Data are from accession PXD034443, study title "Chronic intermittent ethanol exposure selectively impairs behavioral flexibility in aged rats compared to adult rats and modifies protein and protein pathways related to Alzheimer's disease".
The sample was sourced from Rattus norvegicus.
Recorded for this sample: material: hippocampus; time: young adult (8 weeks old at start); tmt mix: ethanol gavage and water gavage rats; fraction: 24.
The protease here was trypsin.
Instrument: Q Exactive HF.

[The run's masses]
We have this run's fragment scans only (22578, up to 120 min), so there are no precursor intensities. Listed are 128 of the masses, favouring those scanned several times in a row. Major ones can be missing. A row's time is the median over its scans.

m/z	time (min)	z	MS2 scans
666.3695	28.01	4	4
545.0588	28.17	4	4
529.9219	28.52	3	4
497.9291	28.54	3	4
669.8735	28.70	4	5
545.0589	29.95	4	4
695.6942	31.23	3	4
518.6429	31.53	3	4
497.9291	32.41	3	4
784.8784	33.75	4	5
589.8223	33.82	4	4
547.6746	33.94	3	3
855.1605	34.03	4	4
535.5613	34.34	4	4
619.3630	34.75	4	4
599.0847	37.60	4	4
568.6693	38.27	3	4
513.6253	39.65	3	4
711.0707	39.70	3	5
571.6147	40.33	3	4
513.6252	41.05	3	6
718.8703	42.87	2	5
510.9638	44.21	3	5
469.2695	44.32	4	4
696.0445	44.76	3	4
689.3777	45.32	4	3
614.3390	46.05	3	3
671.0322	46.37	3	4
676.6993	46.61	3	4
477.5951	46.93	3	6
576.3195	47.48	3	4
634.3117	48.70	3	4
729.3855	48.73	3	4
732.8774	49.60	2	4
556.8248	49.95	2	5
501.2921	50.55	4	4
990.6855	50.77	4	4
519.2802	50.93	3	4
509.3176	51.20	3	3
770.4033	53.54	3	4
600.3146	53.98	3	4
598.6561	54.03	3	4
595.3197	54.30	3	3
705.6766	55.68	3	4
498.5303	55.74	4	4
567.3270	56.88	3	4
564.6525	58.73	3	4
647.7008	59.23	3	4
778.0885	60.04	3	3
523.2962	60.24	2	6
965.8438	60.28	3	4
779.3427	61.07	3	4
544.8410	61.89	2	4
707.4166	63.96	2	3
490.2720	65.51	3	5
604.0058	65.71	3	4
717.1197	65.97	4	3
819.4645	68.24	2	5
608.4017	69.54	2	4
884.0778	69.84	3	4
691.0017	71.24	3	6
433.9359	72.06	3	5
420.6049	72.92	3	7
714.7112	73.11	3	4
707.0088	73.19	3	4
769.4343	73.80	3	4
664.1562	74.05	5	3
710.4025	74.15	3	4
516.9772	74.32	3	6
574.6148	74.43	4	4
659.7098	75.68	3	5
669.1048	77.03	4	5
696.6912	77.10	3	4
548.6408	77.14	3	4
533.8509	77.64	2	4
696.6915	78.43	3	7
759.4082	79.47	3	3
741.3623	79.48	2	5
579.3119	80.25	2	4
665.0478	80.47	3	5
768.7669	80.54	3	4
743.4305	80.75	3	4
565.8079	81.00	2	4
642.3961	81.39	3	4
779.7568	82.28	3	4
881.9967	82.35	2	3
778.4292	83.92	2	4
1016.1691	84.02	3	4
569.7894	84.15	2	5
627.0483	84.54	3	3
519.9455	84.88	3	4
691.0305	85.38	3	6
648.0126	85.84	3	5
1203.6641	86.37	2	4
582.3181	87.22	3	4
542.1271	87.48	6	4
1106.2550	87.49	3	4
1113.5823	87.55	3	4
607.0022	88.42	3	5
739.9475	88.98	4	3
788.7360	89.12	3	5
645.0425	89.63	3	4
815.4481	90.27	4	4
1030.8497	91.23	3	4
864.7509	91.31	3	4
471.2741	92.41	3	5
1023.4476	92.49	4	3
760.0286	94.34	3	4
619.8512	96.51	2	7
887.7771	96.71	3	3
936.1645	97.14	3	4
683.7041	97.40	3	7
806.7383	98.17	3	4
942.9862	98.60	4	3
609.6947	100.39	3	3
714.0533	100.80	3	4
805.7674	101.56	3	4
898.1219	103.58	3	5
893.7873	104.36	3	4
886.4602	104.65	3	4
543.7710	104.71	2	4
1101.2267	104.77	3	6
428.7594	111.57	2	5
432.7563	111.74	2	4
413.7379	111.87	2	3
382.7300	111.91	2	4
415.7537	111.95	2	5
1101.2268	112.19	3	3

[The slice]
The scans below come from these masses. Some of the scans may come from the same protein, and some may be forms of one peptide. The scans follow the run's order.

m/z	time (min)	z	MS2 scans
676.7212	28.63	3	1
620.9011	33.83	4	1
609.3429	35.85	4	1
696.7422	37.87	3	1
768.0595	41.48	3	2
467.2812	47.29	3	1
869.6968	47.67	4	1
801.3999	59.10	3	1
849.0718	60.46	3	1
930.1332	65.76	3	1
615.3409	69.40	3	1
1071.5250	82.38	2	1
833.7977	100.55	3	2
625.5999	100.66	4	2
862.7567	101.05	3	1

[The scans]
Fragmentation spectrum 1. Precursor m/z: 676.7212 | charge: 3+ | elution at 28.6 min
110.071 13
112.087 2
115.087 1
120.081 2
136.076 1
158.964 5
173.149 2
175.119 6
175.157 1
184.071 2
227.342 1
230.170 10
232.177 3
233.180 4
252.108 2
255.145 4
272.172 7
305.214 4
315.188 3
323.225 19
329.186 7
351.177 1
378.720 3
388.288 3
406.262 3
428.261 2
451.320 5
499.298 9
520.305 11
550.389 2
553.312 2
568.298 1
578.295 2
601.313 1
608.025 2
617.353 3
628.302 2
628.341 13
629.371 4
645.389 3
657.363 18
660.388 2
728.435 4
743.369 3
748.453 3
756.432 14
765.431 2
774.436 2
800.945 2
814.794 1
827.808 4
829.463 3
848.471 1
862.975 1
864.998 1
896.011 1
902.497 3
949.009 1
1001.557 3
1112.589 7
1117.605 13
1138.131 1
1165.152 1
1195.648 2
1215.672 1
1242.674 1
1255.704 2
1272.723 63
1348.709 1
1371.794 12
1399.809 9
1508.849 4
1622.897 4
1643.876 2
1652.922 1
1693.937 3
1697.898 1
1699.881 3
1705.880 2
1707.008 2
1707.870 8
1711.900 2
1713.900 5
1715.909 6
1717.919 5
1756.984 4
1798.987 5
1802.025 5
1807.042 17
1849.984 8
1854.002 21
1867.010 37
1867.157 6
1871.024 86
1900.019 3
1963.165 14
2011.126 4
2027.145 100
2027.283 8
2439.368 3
Identified fragments: {"175.119": "y1", "272.172": "y2", "428.261": "y4", "499.298": "y5", "628.341": "y6", "743.369": "y7", "1272.723": "y9", "1371.794": "y10", "1508.849": "y11", "1622.897": "y12", "406.262": "b1", "520.305": "b2", "657.363": "b3", "329.186": "b3++", "756.432": "b4", "378.720": "b4++", "765.431": "b8++", "800.945": "b9++", "829.463": "b10++", "1756.984": "b11", "255.145": "y2-NH3", "1255.704": "y9-NH3", "629.371": "a3", "728.435": "a4", "351.177": "internal NHV", "645.389": "internal PK(tmtpro)D", "774.436": "internal PK(tmtpro)DE", "110.071": "imm. H", "112.087": "imm. R-NH3", "305.214": "whole tag"}
Best match: (tmtpro)-TNHVPK(tmtpro)DEAGVPR
P(correct): 0.99
Next best: n/a

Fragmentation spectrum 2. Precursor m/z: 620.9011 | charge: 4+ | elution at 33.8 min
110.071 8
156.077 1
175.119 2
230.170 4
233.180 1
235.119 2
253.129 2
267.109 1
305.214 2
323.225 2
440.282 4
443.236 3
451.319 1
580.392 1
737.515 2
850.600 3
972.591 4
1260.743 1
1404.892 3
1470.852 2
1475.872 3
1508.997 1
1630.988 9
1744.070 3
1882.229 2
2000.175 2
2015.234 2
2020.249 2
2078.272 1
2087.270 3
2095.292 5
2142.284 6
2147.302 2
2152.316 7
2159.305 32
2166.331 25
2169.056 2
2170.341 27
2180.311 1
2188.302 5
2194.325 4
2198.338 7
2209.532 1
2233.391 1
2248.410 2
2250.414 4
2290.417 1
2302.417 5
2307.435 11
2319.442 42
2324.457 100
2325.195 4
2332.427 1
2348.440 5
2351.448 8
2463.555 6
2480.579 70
Identified fragments: {"175.119": "y1", "443.236": "y4", "972.591": "y6", "1404.892": "y7", "1630.988": "y9", "1744.070": "y10", "737.515": "b1", "850.600": "b2", "1508.997": "b5", "2480.579": "p", "305.214": "whole tag"}
Best match: (tmtpro)-K(tmtpro)LPEK(tmtpro)PK(tmtpro)PNGR
P(correct): 0.90
Next best: n/a

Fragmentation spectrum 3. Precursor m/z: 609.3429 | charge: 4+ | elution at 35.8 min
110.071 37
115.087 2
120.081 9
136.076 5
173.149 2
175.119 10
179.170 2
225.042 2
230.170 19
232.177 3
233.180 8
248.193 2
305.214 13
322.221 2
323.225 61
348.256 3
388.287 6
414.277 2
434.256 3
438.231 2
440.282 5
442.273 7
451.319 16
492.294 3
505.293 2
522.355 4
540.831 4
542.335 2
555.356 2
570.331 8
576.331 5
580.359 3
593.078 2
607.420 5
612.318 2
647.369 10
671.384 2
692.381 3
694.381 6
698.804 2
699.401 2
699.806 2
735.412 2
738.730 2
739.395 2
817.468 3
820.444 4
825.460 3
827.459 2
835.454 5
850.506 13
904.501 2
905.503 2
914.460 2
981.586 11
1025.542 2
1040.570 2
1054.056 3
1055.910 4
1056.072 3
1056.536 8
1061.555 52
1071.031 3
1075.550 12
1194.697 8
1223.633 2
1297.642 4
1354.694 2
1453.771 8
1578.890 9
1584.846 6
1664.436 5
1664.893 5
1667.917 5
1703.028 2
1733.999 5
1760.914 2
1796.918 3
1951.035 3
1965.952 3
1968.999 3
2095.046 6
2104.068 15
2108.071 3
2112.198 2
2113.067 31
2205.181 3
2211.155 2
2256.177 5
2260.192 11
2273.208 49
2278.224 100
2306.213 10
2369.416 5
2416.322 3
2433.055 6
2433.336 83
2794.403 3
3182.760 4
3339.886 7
Identified fragments: {"175.119": "y1", "607.420": "y2", "850.506": "y4", "1354.694": "y8", "1453.771": "y9", "981.586": "b3", "540.831": "b4++", "1194.697": "b5", "671.384": "b6++", "735.412": "b7++", "1584.846": "b8", "914.460": "b10++", "1223.633": "y7-NH3", "612.318": "y7-NH3++", "120.081": "imm. F", "305.214": "whole tag"}
Best match: (tmtpro)-K(tmtpro)EDVNFQDNEK(tmtpro)R
P(correct): 0.90
Next best: n/a

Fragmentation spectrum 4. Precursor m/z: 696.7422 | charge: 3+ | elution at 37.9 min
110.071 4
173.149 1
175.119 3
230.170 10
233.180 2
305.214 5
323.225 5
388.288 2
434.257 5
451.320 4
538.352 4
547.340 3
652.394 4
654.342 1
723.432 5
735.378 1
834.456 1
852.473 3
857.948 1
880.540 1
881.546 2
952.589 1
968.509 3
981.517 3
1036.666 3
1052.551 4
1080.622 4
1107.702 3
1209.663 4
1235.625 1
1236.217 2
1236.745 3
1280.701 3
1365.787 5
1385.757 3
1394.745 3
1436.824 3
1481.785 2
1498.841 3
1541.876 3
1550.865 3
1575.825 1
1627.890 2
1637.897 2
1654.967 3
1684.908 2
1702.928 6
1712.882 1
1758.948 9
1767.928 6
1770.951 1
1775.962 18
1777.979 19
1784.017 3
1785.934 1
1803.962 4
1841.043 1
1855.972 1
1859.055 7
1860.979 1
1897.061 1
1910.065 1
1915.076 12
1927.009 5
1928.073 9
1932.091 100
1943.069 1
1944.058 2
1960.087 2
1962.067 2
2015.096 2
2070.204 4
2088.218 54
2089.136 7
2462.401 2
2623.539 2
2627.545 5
Identified fragments: {"451.320": "y1", "538.352": "y2", "652.394": "y3", "723.432": "y4", "852.473": "y5", "981.517": "y6", "1052.551": "y7", "1541.876": "y9", "1654.967": "y10", "434.257": "b1", "547.340": "b2", "1036.666": "b4", "1107.702": "b5", "1236.745": "b6", "1365.787": "b7", "1436.824": "b8", "1550.865": "b9", "1637.897": "b10", "834.456": "y5-H2O", "2088.218": "p", "305.214": "whole tag"}
Best match: (tmtpro)-ELGK(tmtpro)AEEANSK(tmtpro)
P(correct): 0.90
Next best: n/a

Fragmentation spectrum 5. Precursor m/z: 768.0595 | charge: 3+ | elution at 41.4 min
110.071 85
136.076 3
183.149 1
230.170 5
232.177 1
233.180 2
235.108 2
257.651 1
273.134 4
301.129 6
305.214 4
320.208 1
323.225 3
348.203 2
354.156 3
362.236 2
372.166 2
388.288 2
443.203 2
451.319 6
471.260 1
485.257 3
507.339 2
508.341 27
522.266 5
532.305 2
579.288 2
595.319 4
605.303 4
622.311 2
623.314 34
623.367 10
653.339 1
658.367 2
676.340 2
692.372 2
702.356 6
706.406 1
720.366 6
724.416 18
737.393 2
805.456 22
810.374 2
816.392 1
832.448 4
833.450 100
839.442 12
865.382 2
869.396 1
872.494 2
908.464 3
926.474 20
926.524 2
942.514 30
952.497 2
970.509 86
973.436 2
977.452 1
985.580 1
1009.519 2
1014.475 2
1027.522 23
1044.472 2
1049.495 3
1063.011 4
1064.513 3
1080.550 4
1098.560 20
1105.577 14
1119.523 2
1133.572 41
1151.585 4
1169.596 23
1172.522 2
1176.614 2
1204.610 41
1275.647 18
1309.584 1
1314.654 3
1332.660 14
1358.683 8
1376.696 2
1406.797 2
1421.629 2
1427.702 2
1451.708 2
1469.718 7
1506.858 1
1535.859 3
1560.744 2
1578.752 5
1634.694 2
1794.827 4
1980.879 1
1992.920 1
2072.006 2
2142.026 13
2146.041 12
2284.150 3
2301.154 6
Identified fragments: {"451.319": "y1", "508.341": "y2", "623.367": "y3", "724.416": "y4", "839.442": "y5", "926.474": "y6", "1027.522": "y7", "1098.560": "y8", "1169.596": "y9", "1332.660": "y10", "1469.718": "y11", "362.236": "b1", "522.266": "b2", "623.314": "b3", "720.366": "b4", "833.450": "b5", "970.509": "b6", "1133.572": "b7", "1204.610": "b8", "1275.647": "b9", "1376.696": "b10", "1578.752": "b12", "1794.827": "b14", "706.406": "y4-H2O", "908.464": "y6-H2O", "1009.519": "y7-H2O", "1080.550": "y8-H2O", "1151.585": "y9-H2O", "1314.654": "y10-H2O", "1451.708": "y11-H2O", "605.303": "b3-H2O", "702.356": "b4-H2O", "952.497": "b6-H2O", "1358.683": "b10-H2O", "1560.744": "b12-H2O", "595.319": "a3", "692.372": "a4", "805.456": "a5", "942.514": "a6", "1105.577": "a7", "1176.614": "a8", "235.108": "internal YA", "273.134": "internal HY-CO", "301.129": "internal HY", "348.203": "internal PLH", "372.166": "internal HYA", "443.203": "internal HYAA", "653.339": "internal PLHYAA", "110.071": "imm. H", "136.076": "imm. Y", "305.214": "whole tag"}
Best match: (tmtpro)-GC(cam)TPLHYAATSDTDGK(tmtpro)
P(correct): 0.99
Next best: n/a

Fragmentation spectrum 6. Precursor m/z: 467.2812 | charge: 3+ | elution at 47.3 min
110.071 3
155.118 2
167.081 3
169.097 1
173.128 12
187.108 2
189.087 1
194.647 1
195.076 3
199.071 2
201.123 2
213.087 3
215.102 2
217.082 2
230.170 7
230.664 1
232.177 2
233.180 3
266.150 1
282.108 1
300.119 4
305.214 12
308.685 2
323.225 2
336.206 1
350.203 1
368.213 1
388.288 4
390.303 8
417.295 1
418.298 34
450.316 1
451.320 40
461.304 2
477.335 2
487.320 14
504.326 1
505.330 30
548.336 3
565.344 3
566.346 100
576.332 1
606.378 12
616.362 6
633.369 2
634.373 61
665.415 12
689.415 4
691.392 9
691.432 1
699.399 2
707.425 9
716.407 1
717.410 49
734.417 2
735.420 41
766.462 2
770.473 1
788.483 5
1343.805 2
Identified fragments: {"451.320": "y1", "566.346": "y2", "665.415": "y3", "766.462": "y4", "418.298": "b1", "505.330": "b2", "634.373": "b3", "735.420": "b4", "548.336": "y2-H2O", "487.320": "b2-H2O", "616.362": "b3-H2O", "717.410": "b4-H2O", "390.303": "a1", "477.335": "a2", "606.378": "a3", "707.425": "a4", "173.128": "internal TV-CO", "187.108": "internal VD-CO", "189.087": "internal SE-CO", "199.071": "internal SE-H2O", "201.123": "internal TV", "215.102": "internal VD", "217.082": "internal SE", "305.214": "whole tag"}
Best match: (tmtpro)-LSETVDK(tmtpro)
P(correct): 0.99
Next best: n/a

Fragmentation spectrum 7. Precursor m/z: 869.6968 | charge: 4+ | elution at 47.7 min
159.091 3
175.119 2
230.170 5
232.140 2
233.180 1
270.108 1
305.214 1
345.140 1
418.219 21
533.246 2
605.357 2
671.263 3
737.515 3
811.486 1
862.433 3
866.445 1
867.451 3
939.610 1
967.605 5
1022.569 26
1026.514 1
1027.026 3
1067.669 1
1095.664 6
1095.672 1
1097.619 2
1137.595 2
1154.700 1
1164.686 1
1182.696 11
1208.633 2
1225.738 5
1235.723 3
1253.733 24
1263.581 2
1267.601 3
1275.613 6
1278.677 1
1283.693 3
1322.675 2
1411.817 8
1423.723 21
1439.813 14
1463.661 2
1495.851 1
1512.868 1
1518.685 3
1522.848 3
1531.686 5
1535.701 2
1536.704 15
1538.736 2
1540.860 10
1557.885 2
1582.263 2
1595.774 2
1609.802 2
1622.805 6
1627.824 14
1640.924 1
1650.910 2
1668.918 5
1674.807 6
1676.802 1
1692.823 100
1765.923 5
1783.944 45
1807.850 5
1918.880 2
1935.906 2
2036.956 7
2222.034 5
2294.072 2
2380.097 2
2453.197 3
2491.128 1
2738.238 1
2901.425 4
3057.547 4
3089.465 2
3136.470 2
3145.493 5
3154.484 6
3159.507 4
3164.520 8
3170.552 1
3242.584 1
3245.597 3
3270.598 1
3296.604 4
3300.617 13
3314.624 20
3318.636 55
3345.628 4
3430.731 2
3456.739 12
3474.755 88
Identified fragments: {"175.119": "y1", "232.140": "y2", "418.219": "y3", "533.246": "y4", "1022.569": "y6", "1137.595": "y7", "1208.633": "y8", "1322.675": "y9", "1423.723": "y10", "1538.736": "y11", "1595.774": "y12", "1692.823": "y13", "1807.850": "y14", "1935.906": "y15", "2036.956": "y16", "2294.072": "y18", "737.515": "b1", "967.605": "b3", "1095.664": "b4", "1182.696": "b5", "1253.733": "b6", "1439.813": "b7", "1540.860": "b8", "1668.918": "b9", "1783.944": "b10", "1027.026": "b13++", "1622.805": "b21++", "1674.807": "y13-H2O", "1918.880": "y15-NH3", "1164.686": "b5-H2O", "1235.723": "b6-H2O", "1522.848": "b8-H2O", "1650.910": "b9-H2O", "1765.923": "b10-H2O", "939.610": "a3", "1067.669": "a4", "1154.700": "a5", "1225.738": "a6", "1411.817": "a7", "1512.868": "a8", "1640.924": "a9", "270.108": "internal DPG", "345.140": "internal EQS", "605.357": "internal N(deam)GK(tmtpro)", "159.091": "imm. W", "305.214": "whole tag"}
Best match: (tmtpro)-K(tmtpro)TEQSAWTQDPGDTNAN(deam)GK(tmtpro)DWGR
P(correct): 0.99
Next best: n/a

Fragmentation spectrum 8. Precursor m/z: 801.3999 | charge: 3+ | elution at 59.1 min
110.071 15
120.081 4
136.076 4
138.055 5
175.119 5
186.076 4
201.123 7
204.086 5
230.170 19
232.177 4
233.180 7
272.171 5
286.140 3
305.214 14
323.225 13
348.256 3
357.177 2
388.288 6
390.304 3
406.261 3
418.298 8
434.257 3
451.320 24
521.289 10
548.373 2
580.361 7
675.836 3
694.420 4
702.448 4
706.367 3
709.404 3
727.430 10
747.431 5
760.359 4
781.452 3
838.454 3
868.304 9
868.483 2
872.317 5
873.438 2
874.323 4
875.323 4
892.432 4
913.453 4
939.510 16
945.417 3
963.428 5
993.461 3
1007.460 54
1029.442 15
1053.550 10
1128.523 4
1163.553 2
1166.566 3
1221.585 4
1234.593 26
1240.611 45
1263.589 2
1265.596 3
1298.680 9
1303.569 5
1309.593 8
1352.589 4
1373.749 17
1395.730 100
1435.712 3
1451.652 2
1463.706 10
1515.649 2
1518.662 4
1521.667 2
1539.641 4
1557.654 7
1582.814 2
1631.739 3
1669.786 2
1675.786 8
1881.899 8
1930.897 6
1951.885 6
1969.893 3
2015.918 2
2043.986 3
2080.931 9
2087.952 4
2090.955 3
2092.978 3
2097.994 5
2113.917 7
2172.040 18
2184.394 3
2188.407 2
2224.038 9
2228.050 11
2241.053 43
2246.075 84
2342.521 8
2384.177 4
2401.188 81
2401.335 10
Identified fragments: {"451.320": "y1", "580.361": "y2", "709.404": "y3", "838.454": "y4", "1298.680": "y8", "1395.730": "y9", "1881.899": "y14", "406.261": "b1", "521.289": "b2", "706.367": "b4", "892.432": "b6", "1007.460": "b7", "1352.589": "b10", "1451.652": "b11", "1951.885": "b15", "1675.786": "b13-H2O", "305.214": "whole tag"}
Best match: (tmtpro)-TDGQGEDPPEVLEEEK(tmtpro), carrying a sodium ion in place of a proton (+21.982 Da) at an undetermined site
P(correct): 0.90
Next best: n/a

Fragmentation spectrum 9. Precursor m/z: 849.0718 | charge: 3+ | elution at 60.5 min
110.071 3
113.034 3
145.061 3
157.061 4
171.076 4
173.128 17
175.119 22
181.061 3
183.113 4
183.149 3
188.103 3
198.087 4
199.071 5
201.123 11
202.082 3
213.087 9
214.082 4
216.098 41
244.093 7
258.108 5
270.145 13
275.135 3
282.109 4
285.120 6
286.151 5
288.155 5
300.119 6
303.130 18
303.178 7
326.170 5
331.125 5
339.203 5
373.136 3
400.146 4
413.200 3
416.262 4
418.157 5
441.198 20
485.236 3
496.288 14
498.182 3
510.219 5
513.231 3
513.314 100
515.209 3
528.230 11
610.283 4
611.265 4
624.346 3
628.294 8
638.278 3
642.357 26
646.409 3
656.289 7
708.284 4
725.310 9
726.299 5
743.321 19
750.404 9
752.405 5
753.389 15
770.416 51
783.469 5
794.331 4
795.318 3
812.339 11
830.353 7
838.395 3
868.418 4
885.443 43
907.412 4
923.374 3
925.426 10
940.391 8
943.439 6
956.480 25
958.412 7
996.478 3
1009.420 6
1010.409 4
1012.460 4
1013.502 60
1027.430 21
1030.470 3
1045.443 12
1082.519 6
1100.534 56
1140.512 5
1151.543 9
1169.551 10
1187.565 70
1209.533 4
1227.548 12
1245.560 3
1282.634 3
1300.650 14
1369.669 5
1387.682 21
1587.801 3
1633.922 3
Identified fragments: {"175.119": "y1", "303.178": "y2", "416.262": "y3", "513.314": "y4", "642.357": "y5", "770.416": "y6", "885.443": "y7", "956.480": "y8", "1013.502": "y9", "1100.534": "y10", "1187.565": "y11", "1300.650": "y12", "1387.682": "y13", "1587.801": "y15", "216.098": "b2", "303.130": "b3", "515.209": "b5", "628.294": "b6", "743.321": "b7", "830.353": "b8", "958.412": "b9", "1045.443": "b10", "1245.560": "b12", "286.151": "y2-NH3", "496.288": "y4-NH3", "624.346": "y5-H2O", "752.405": "y6-H2O", "753.389": "y6-NH3", "868.418": "y7-NH3", "996.478": "y9-NH3", "1082.519": "y10-H2O", "1169.551": "y11-H2O", "1282.634": "y12-H2O", "1369.669": "y13-H2O", "198.087": "b2-H2O", "199.071": "b2-NH3", "285.120": "b3-H2O", "498.182": "b5-NH3", "610.283": "b6-H2O", "611.265": "b6-NH3", "725.310": "b7-H2O", "726.299": "b7-NH3", "812.339": "b8-H2O", "1027.430": "b10-H2O", "1140.512": "b11-H2O", "1227.548": "b12-H2O", "188.103": "a2", "275.135": "a3", "145.061": "internal SG", "173.128": "internal SL-CO", "183.113": "internal SL-H2O", "201.123": "internal SL", "202.082": "internal NS", "213.087": "internal PD", "244.093": "internal DQ", "258.108": "internal QE", "270.145": "internal SLS-H2O", "282.109": "internal SPD-H2O", "288.155": "internal SLS", "300.119": "internal SPD", "326.170": "internal PDL", "331.125": "internal DSQ", "339.203": "internal PLQ", "373.136": "internal DQE", "413.200": "internal SPDL", "418.157": "internal DSQS", "441.198": "internal PDLD", "528.230": "internal PDLDS", "656.289": "internal PDLDSQ"}
Best match: TNSPDLDSQSLSLSSGADQEPLQR
P(correct): 0.99
Next best: n/a

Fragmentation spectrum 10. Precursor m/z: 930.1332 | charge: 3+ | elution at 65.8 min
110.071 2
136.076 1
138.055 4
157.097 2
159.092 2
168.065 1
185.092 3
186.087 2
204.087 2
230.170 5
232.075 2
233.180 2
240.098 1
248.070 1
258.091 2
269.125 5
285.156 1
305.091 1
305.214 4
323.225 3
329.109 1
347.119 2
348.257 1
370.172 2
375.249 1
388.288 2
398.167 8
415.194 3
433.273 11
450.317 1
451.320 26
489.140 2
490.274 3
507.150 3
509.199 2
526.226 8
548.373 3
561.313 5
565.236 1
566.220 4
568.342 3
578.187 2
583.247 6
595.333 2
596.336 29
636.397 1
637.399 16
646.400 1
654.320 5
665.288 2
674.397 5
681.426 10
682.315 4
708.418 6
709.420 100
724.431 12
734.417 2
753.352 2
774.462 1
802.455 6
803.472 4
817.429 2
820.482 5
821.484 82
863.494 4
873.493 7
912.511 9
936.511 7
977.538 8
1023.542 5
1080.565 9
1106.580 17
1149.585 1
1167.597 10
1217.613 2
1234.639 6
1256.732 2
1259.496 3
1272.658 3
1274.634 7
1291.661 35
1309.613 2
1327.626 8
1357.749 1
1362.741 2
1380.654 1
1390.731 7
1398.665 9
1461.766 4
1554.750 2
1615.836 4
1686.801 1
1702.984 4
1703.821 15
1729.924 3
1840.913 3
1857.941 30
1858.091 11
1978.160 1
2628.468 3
Identified fragments: {"451.320": "y1", "637.399": "y2", "724.431": "y3", "821.484": "y4", "936.511": "y5", "1023.542": "y6", "1080.565": "y7", "1167.597": "y8", "1327.626": "y9", "1398.665": "y10", "1554.750": "y12", "433.273": "b1", "596.336": "b2", "709.420": "b3", "863.494": "b5", "977.538": "b6", "1106.580": "b7", "1234.639": "b8", "1291.661": "b9", "1390.731": "b10", "1461.766": "b11", "803.472": "y4-H2O", "1149.585": "y8-H2O", "1309.613": "y9-H2O", "1380.654": "y10-H2O", "1217.613": "b8-NH3", "1274.634": "b9-NH3", "568.342": "a2", "681.426": "a3", "1362.741": "a10", "157.097": "internal GV", "185.092": "internal PS", "186.087": "internal QG", "232.075": "internal AC(cam)", "248.070": "internal C(cam)S", "269.125": "internal PGN", "285.156": "internal QGV", "305.091": "internal C(cam)SG", "347.119": "internal SGSD", "398.167": "internal PGNE", "526.226": "internal PGNEQ", "583.247": "internal PGNEQG", "136.076": "imm. Y", "159.092": "imm. W", "305.214": "whole tag"}
Best match: (tmtpro)-QYLPGNEQGVAC(cam)SGSDPSWK(tmtpro)
P(correct): 0.99
Next best: n/a

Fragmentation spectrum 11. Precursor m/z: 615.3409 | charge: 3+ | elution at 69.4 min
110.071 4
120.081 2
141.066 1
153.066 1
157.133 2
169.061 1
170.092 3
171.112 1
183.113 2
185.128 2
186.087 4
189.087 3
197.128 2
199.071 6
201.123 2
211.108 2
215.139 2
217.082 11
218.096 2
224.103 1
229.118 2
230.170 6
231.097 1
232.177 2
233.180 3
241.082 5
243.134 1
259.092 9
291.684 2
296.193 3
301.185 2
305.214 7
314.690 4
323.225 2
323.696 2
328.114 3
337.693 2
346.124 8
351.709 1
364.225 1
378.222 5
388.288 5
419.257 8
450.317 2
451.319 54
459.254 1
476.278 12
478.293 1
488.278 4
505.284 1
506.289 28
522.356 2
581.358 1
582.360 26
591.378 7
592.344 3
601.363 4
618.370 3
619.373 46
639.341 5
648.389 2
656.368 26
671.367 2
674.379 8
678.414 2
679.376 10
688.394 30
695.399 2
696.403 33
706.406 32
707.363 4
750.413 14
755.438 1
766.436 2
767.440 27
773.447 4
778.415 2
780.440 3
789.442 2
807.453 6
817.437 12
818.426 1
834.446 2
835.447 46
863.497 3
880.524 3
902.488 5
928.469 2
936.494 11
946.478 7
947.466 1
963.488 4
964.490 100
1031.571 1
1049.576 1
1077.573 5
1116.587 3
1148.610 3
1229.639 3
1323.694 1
Identified fragments: {"451.319": "y1", "582.360": "y2", "291.684": "y2++", "696.403": "y3", "767.440": "y4", "880.524": "y5", "505.284": "y6++", "419.257": "b1", "506.289": "b2", "619.373": "b3", "706.406": "b4", "835.447": "b5", "964.490": "b6", "1077.573": "b7", "1148.610": "b8", "679.376": "y3-NH3", "750.413": "y4-NH3", "863.497": "y5-NH3", "488.278": "b2-H2O", "601.363": "b3-H2O", "688.394": "b4-H2O", "817.437": "b5-H2O", "818.426": "b5-NH3", "946.478": "b6-H2O", "947.466": "b6-NH3", "478.293": "a2", "591.378": "a3", "678.414": "a4", "807.453": "a5", "936.494": "a6", "1049.576": "a7", "157.133": "internal IA-CO", "183.113": "internal SL-H2O", "185.128": "internal IA", "186.087": "internal AN", "189.087": "internal SE-CO", "199.071": "internal SE-H2O", "201.123": "internal SL", "215.139": "internal EI-CO", "217.082": "internal SE", "231.097": "internal EE-CO", "241.082": "internal EE-H2O", "243.134": "internal EI", "259.092": "internal EE", "328.114": "internal SEE-H2O", "346.124": "internal SEE", "305.214": "whole tag"}
Best match: (tmtpro)-NSLSEEIANMK(tmtpro)
P(correct): 0.99
Next best: n/a

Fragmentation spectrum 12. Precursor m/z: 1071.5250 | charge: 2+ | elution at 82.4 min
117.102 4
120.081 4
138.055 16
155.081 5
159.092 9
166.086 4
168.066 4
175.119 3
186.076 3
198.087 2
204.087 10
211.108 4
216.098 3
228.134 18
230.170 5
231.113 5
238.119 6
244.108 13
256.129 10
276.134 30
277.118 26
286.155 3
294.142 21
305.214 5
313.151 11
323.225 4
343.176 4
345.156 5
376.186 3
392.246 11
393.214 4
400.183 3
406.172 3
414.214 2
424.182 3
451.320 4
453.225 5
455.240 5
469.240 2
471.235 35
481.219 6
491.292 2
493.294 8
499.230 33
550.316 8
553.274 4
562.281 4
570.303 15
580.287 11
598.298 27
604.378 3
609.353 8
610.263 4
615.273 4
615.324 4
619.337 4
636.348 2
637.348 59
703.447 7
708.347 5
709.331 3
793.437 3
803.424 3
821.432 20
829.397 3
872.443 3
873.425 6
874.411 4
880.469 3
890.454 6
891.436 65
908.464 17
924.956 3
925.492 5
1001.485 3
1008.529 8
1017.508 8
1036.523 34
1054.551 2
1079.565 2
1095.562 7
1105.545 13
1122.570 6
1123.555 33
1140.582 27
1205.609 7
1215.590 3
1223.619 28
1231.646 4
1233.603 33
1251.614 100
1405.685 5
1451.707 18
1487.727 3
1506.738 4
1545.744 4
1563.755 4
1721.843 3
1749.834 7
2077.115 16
Identified fragments: {"166.086": "y1", "294.142": "y2", "393.214": "y3", "891.436": "y8", "392.246": "b1", "493.294": "b2", "550.316": "b3", "637.348": "b4", "821.432": "b6", "908.464": "b7", "1036.523": "b8", "1123.555": "b9", "1251.614": "b10", "1405.685": "b12", "1506.738": "b13", "1563.755": "b14", "1749.834": "b15", "276.134": "y2-H2O", "277.118": "y2-NH3", "376.186": "y3-NH3", "873.425": "y8-H2O", "874.411": "y8-NH3", "1001.485": "y9-H2O", "619.337": "b4-H2O", "803.424": "b6-H2O", "890.454": "b7-H2O", "1105.545": "b9-H2O", "1233.603": "b10-H2O", "1545.744": "b14-H2O", "609.353": "a4", "793.437": "a6", "880.469": "a7", "1008.529": "a8", "1095.562": "a9", "1223.619": "a10", "1721.843": "a15", "155.081": "internal PG", "198.087": "internal SQ-H2O", "216.098": "internal SQ", "228.134": "internal VQ", "238.119": "internal PGT-H2O", "244.108": "internal GW", "256.129": "internal PGT", "286.155": "internal WV", "313.151": "internal SQP", "343.176": "internal GWV", "345.156": "internal TGW", "400.183": "internal PSSQ", "414.214": "internal WVQ", "471.235": "internal GWVQ", "499.230": "internal PGTGW", "598.298": "internal PGTGWV", "615.273": "internal PSSQSQ", "120.081": "imm. F", "159.092": "imm. W", "305.214": "whole tag"}
Best match: (tmtpro)-STGSPSSQSQPGTGWVQF
P(correct): 0.99
Next best: n/a

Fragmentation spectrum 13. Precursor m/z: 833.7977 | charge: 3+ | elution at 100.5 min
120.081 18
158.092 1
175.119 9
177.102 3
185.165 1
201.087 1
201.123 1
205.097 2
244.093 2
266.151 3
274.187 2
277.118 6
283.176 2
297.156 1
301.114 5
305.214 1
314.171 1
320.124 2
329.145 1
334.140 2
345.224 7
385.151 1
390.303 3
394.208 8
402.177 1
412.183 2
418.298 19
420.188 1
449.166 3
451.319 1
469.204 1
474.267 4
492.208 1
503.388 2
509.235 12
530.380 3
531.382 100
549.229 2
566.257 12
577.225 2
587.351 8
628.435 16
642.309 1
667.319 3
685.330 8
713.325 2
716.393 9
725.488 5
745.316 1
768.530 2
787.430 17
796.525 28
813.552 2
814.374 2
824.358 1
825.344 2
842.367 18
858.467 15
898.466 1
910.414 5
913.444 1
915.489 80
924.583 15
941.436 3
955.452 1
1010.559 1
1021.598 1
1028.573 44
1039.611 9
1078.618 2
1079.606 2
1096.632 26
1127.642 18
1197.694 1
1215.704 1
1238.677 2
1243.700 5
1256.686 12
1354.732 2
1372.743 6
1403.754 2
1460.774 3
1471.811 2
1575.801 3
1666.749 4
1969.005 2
Identified fragments: {"175.119": "y1", "274.187": "y2", "345.224": "y3", "474.267": "y4", "587.351": "y5", "716.393": "y6", "787.430": "y7", "858.467": "y8", "915.489": "y9", "1028.573": "y10", "1127.642": "y11", "1256.686": "y12", "1403.754": "y13", "1460.774": "y14", "1575.801": "y15", "1969.005": "y19", "418.298": "b1", "531.382": "b2", "628.435": "b3", "725.488": "b4", "796.525": "b5", "924.583": "b6", "1039.611": "b7", "1096.632": "b8", "1243.700": "b9", "1372.743": "b10", "1471.811": "b11", "158.092": "y1-NH3", "898.466": "y9-NH3", "1010.559": "y10-H2O", "1238.677": "y12-H2O", "1021.598": "b7-H2O", "1078.618": "b8-H2O", "1079.606": "b8-NH3", "1354.732": "b10-H2O", "390.303": "a1", "503.388": "a2", "768.530": "a5", "1215.704": "a9", "177.102": "internal GF-CO", "201.087": "internal AE", "205.097": "internal GF", "244.093": "internal QD", "266.151": "internal PPA", "277.118": "internal FE", "297.156": "internal PAQ", "301.114": "internal QDG", "314.171": "internal AEL", "320.124": "internal DGF", "329.145": "internal GAAE", "334.140": "internal GFE", "394.208": "internal PPAQ", "412.183": "internal PAQD", "449.166": "internal DGFE", "469.204": "internal PAQDG", "509.235": "internal PPAQD", "566.257": "internal PPAQDG", "120.081": "imm. F", "305.214": "whole tag"}
Best match: (tmtpro)-LLPPAQDGFEVLGAAELEAVR
P(correct): 0.99
Next best: n/a

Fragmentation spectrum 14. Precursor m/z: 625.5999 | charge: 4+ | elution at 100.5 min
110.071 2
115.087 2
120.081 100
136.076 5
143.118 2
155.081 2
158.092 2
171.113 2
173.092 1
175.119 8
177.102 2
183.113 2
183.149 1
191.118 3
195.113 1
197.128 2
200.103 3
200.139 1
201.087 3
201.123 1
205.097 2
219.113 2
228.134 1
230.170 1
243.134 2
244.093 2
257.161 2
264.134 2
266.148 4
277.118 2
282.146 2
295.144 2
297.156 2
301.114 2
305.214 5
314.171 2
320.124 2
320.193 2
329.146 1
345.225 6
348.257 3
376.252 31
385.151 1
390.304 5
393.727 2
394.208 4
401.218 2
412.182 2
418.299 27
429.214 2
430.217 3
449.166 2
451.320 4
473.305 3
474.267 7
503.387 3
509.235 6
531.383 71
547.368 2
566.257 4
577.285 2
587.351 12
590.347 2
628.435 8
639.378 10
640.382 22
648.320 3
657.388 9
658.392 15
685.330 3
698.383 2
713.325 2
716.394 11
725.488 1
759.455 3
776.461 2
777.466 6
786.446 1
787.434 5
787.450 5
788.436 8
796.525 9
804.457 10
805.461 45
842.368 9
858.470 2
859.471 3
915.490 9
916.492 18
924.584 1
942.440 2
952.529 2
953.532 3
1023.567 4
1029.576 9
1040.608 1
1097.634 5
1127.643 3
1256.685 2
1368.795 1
Same neutral mass as scan 13, at another charge and at about the same time. The peaks in common include that scan's y4, y5, y6, y7, y8, y9, y11 and y12.
Identified fragments: {"175.119": "y1", "345.225": "y3", "474.267": "y4", "587.351": "y5", "716.394": "y6", "787.434": "y7", "858.470": "y8", "915.490": "y9", "1127.643": "y11", "1256.685": "y12", "418.299": "b1", "531.383": "b2", "628.435": "b3", "725.488": "b4", "796.525": "b5", "924.584": "b6", "158.092": "y1-NH3", "257.161": "y2-NH3", "698.383": "y6-H2O", "390.304": "a1", "503.387": "a2", "143.118": "internal LG-CO", "171.113": "internal LG", "173.092": "internal AE-CO", "177.102": "internal GF-CO", "195.113": "internal PP", "200.103": "internal AQ", "201.087": "internal AE", "205.097": "internal GF", "243.134": "internal EL", "244.093": "internal QD", "266.148": "internal PPA", "277.118": "internal FE", "297.156": "internal PAQ", "301.114": "internal QDG", "314.171": "internal AEL", "320.124": "internal DGF", "329.146": "internal GAAE", "394.208": "internal PPAQ", "412.182": "internal PAQD", "449.166": "internal DGFE", "509.235": "internal PPAQD", "566.257": "internal PPAQDG", "120.081": "imm. F", "305.214": "whole tag"}
Best match: (tmtpro)-LLPPAQDGFEVLGAAELEAVR
P(correct): 0.99
Next best: n/a

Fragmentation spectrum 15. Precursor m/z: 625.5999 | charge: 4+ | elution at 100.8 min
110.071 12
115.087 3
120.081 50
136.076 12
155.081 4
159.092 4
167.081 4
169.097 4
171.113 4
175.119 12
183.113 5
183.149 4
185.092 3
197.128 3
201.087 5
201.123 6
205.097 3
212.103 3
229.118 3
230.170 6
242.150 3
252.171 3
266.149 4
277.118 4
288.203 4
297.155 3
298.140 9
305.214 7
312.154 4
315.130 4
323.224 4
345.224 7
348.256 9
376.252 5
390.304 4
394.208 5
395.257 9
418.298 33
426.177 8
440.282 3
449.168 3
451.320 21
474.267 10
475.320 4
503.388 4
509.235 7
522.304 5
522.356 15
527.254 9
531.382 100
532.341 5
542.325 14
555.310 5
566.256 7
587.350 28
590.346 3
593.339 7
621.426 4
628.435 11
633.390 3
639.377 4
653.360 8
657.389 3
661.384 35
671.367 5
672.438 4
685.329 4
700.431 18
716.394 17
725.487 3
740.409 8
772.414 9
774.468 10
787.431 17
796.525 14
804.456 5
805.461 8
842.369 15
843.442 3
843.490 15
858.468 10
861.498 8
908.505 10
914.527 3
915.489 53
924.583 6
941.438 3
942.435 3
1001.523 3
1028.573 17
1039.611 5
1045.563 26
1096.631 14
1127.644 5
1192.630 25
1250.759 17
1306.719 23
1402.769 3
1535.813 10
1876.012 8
The same precursor as scan 14 and at about the same time. The peaks in common include scan 14's y3, y4, y5, y6, y7, y8, y9 and y11.
Identified fragments: {"175.119": "y1", "345.224": "y3", "474.267": "y4", "587.350": "y5", "716.394": "y6", "787.431": "y7", "858.468": "y8", "915.489": "y9", "1028.573": "y10", "1127.644": "y11", "418.298": "b1", "531.382": "b2", "628.435": "b3", "725.487": "b4", "796.525": "b5", "924.583": "b6", "1039.611": "b7", "1096.631": "b8", "390.304": "a1", "503.388": "a2", "169.097": "internal PA", "171.113": "internal LG", "201.087": "internal AE", "201.123": "internal EV-CO", "205.097": "internal GF", "229.118": "internal EV", "242.150": "internal LGA", "266.149": "internal PPA", "277.118": "internal FE", "297.155": "internal PAQ", "315.130": "internal AQD", "394.208": "internal PPAQ", "449.168": "internal DGFE", "509.235": "internal PPAQD", "566.256": "internal PPAQDG", "120.081": "imm. F", "305.214": "whole tag"}
Best match: (tmtpro)-LLPPAQDGFEVLGAAELEAVR
P(correct): 0.99
Next best: n/a

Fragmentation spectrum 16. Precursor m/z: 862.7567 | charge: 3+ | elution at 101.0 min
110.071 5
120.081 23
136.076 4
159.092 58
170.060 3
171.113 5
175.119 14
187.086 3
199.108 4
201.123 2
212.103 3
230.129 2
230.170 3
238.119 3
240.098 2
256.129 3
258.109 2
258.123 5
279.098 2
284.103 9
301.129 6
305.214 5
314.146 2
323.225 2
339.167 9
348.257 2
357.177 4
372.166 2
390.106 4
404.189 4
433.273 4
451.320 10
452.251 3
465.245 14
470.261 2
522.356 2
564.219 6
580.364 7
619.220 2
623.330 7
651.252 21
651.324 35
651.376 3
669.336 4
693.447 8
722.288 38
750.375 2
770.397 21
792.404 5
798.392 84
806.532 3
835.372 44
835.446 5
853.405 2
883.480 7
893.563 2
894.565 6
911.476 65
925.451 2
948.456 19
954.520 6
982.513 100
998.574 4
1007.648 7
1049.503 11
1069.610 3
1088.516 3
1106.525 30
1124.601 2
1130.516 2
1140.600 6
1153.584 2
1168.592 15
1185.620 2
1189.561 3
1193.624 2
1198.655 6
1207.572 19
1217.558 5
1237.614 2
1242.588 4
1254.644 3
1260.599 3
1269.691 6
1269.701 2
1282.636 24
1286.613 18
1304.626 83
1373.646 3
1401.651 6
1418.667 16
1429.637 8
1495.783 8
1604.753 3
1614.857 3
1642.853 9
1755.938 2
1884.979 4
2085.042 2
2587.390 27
Identified fragments: {"175.119": "y1", "404.189": "y4", "564.219": "y5", "651.252": "y6", "722.288": "y7", "835.372": "y8", "948.456": "y9", "1049.503": "y10", "1106.525": "y11", "1207.572": "y12", "1304.626": "y13", "1418.667": "y14", "1604.753": "y15", "465.245": "b1", "651.324": "b2", "798.392": "b3", "911.476": "b4", "982.513": "b5", "1168.592": "b6", "1282.636": "b7", "1088.516": "y11-H2O", "1189.561": "y12-H2O", "1286.613": "y13-H2O", "1401.651": "y14-NH3", "623.330": "a2", "770.397": "a3", "883.480": "a4", "954.520": "a5", "1140.600": "a6", "1254.644": "a7", "171.113": "internal PT-CO", "199.108": "internal PT", "212.103": "internal NP", "230.129": "internal AW-CO", "238.119": "internal PTG-H2O", "256.129": "internal PTG", "258.123": "internal AW", "301.129": "internal WN", "357.177": "internal PTGT", "372.166": "internal AWN", "390.106": "internal C(cam)GGD", "470.261": "internal PTGTL", "120.081": "imm. F", "159.092": "imm. W", "305.214": "whole tag"}
Best match: (tmtpro)-C(cam)WFLAWNPTGTLLASC(cam)GGDR
P(correct): 0.99
Next best: n/a

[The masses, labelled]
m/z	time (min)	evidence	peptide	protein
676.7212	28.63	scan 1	(tmtpro)-TNHVPK(tmtpro)DEAGVPR	Ppfia3
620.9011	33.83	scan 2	(tmtpro)-K(tmtpro)LPEK(tmtpro)PK(tmtpro)PNGR	Mtdh
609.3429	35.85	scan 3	(tmtpro)-K(tmtpro)EDVNFQDNEK(tmtpro)R	Ankrd28
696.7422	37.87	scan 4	(tmtpro)-ELGK(tmtpro)AEEANSK(tmtpro)	Ppfia3
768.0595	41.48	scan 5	(tmtpro)-GC(cam)TPLHYAATSDTDGK(tmtpro)	Ankrd28
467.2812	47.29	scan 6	(tmtpro)-LSETVDK(tmtpro)	Ppfia3
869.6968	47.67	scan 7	(tmtpro)-K(tmtpro)TEQSAWTQDPGDTNAN(deam)GK(tmtpro)DWGR	Mtdh
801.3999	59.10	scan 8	(tmtpro)-TDGQGEDPPEVLEEEK(tmtpro) plus a sodium ion in place of a proton (+21.982 Da), site not determined	Irgq
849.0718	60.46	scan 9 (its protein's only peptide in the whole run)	TNSPDLDSQSLSLSSGADQEPLQR	Ablim2 (rests on one peptide)
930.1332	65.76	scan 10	(tmtpro)-QYLPGNEQGVAC(cam)SGSDPSWK(tmtpro)	Ciao1
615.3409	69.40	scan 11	(tmtpro)-NSLSEEIANMK(tmtpro)	Ppfia3
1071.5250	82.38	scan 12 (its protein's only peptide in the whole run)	(tmtpro)-STGSPSSQSQPGTGWVQF	Necap2 (rests on one peptide)
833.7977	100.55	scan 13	(tmtpro)-LLPPAQDGFEVLGAAELEAVR	Irgq
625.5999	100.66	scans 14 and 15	(tmtpro)-LLPPAQDGFEVLGAAELEAVR	Irgq
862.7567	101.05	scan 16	(tmtpro)-C(cam)WFLAWNPTGTLLASC(cam)GGDR	Ciao1

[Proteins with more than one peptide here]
- Scans 1, 4, 6 and 11: 4 peptides of Liprin-alpha-3 (Ppfia3, Q91Z79). These scans cover residues 276-286, 430-436, 460-470 and 690-702 of its 1192 residues.
- Scans 2 and 7: 2 peptides of Protein LYRIC (Mtdh, Q9Z1W6). These scans cover residues 120-130 and 315-337 of its 581 residues.
- Scans 3 and 5: 2 peptides of Ankyrin repeat domain 28 (Ankrd28, A0A8I6APS9). These scans cover residues 56-67 and 496-511 of its 1078 residues.
- Scans 8, 13, 14 and 15: 2 peptides of Immunity-related GTPase Q (Irgq, A0ABK0M2S5). These scans cover residues 298-318 and 449-464 of its 703 residues.
- Scans 10 and 16: 2 peptides of Probable cytosolic iron-sulfur protein assembly protein CIAO1 (Ciao1, Q5M7T1). These scans cover residues 19-38 and 223-242 of its 339 residues.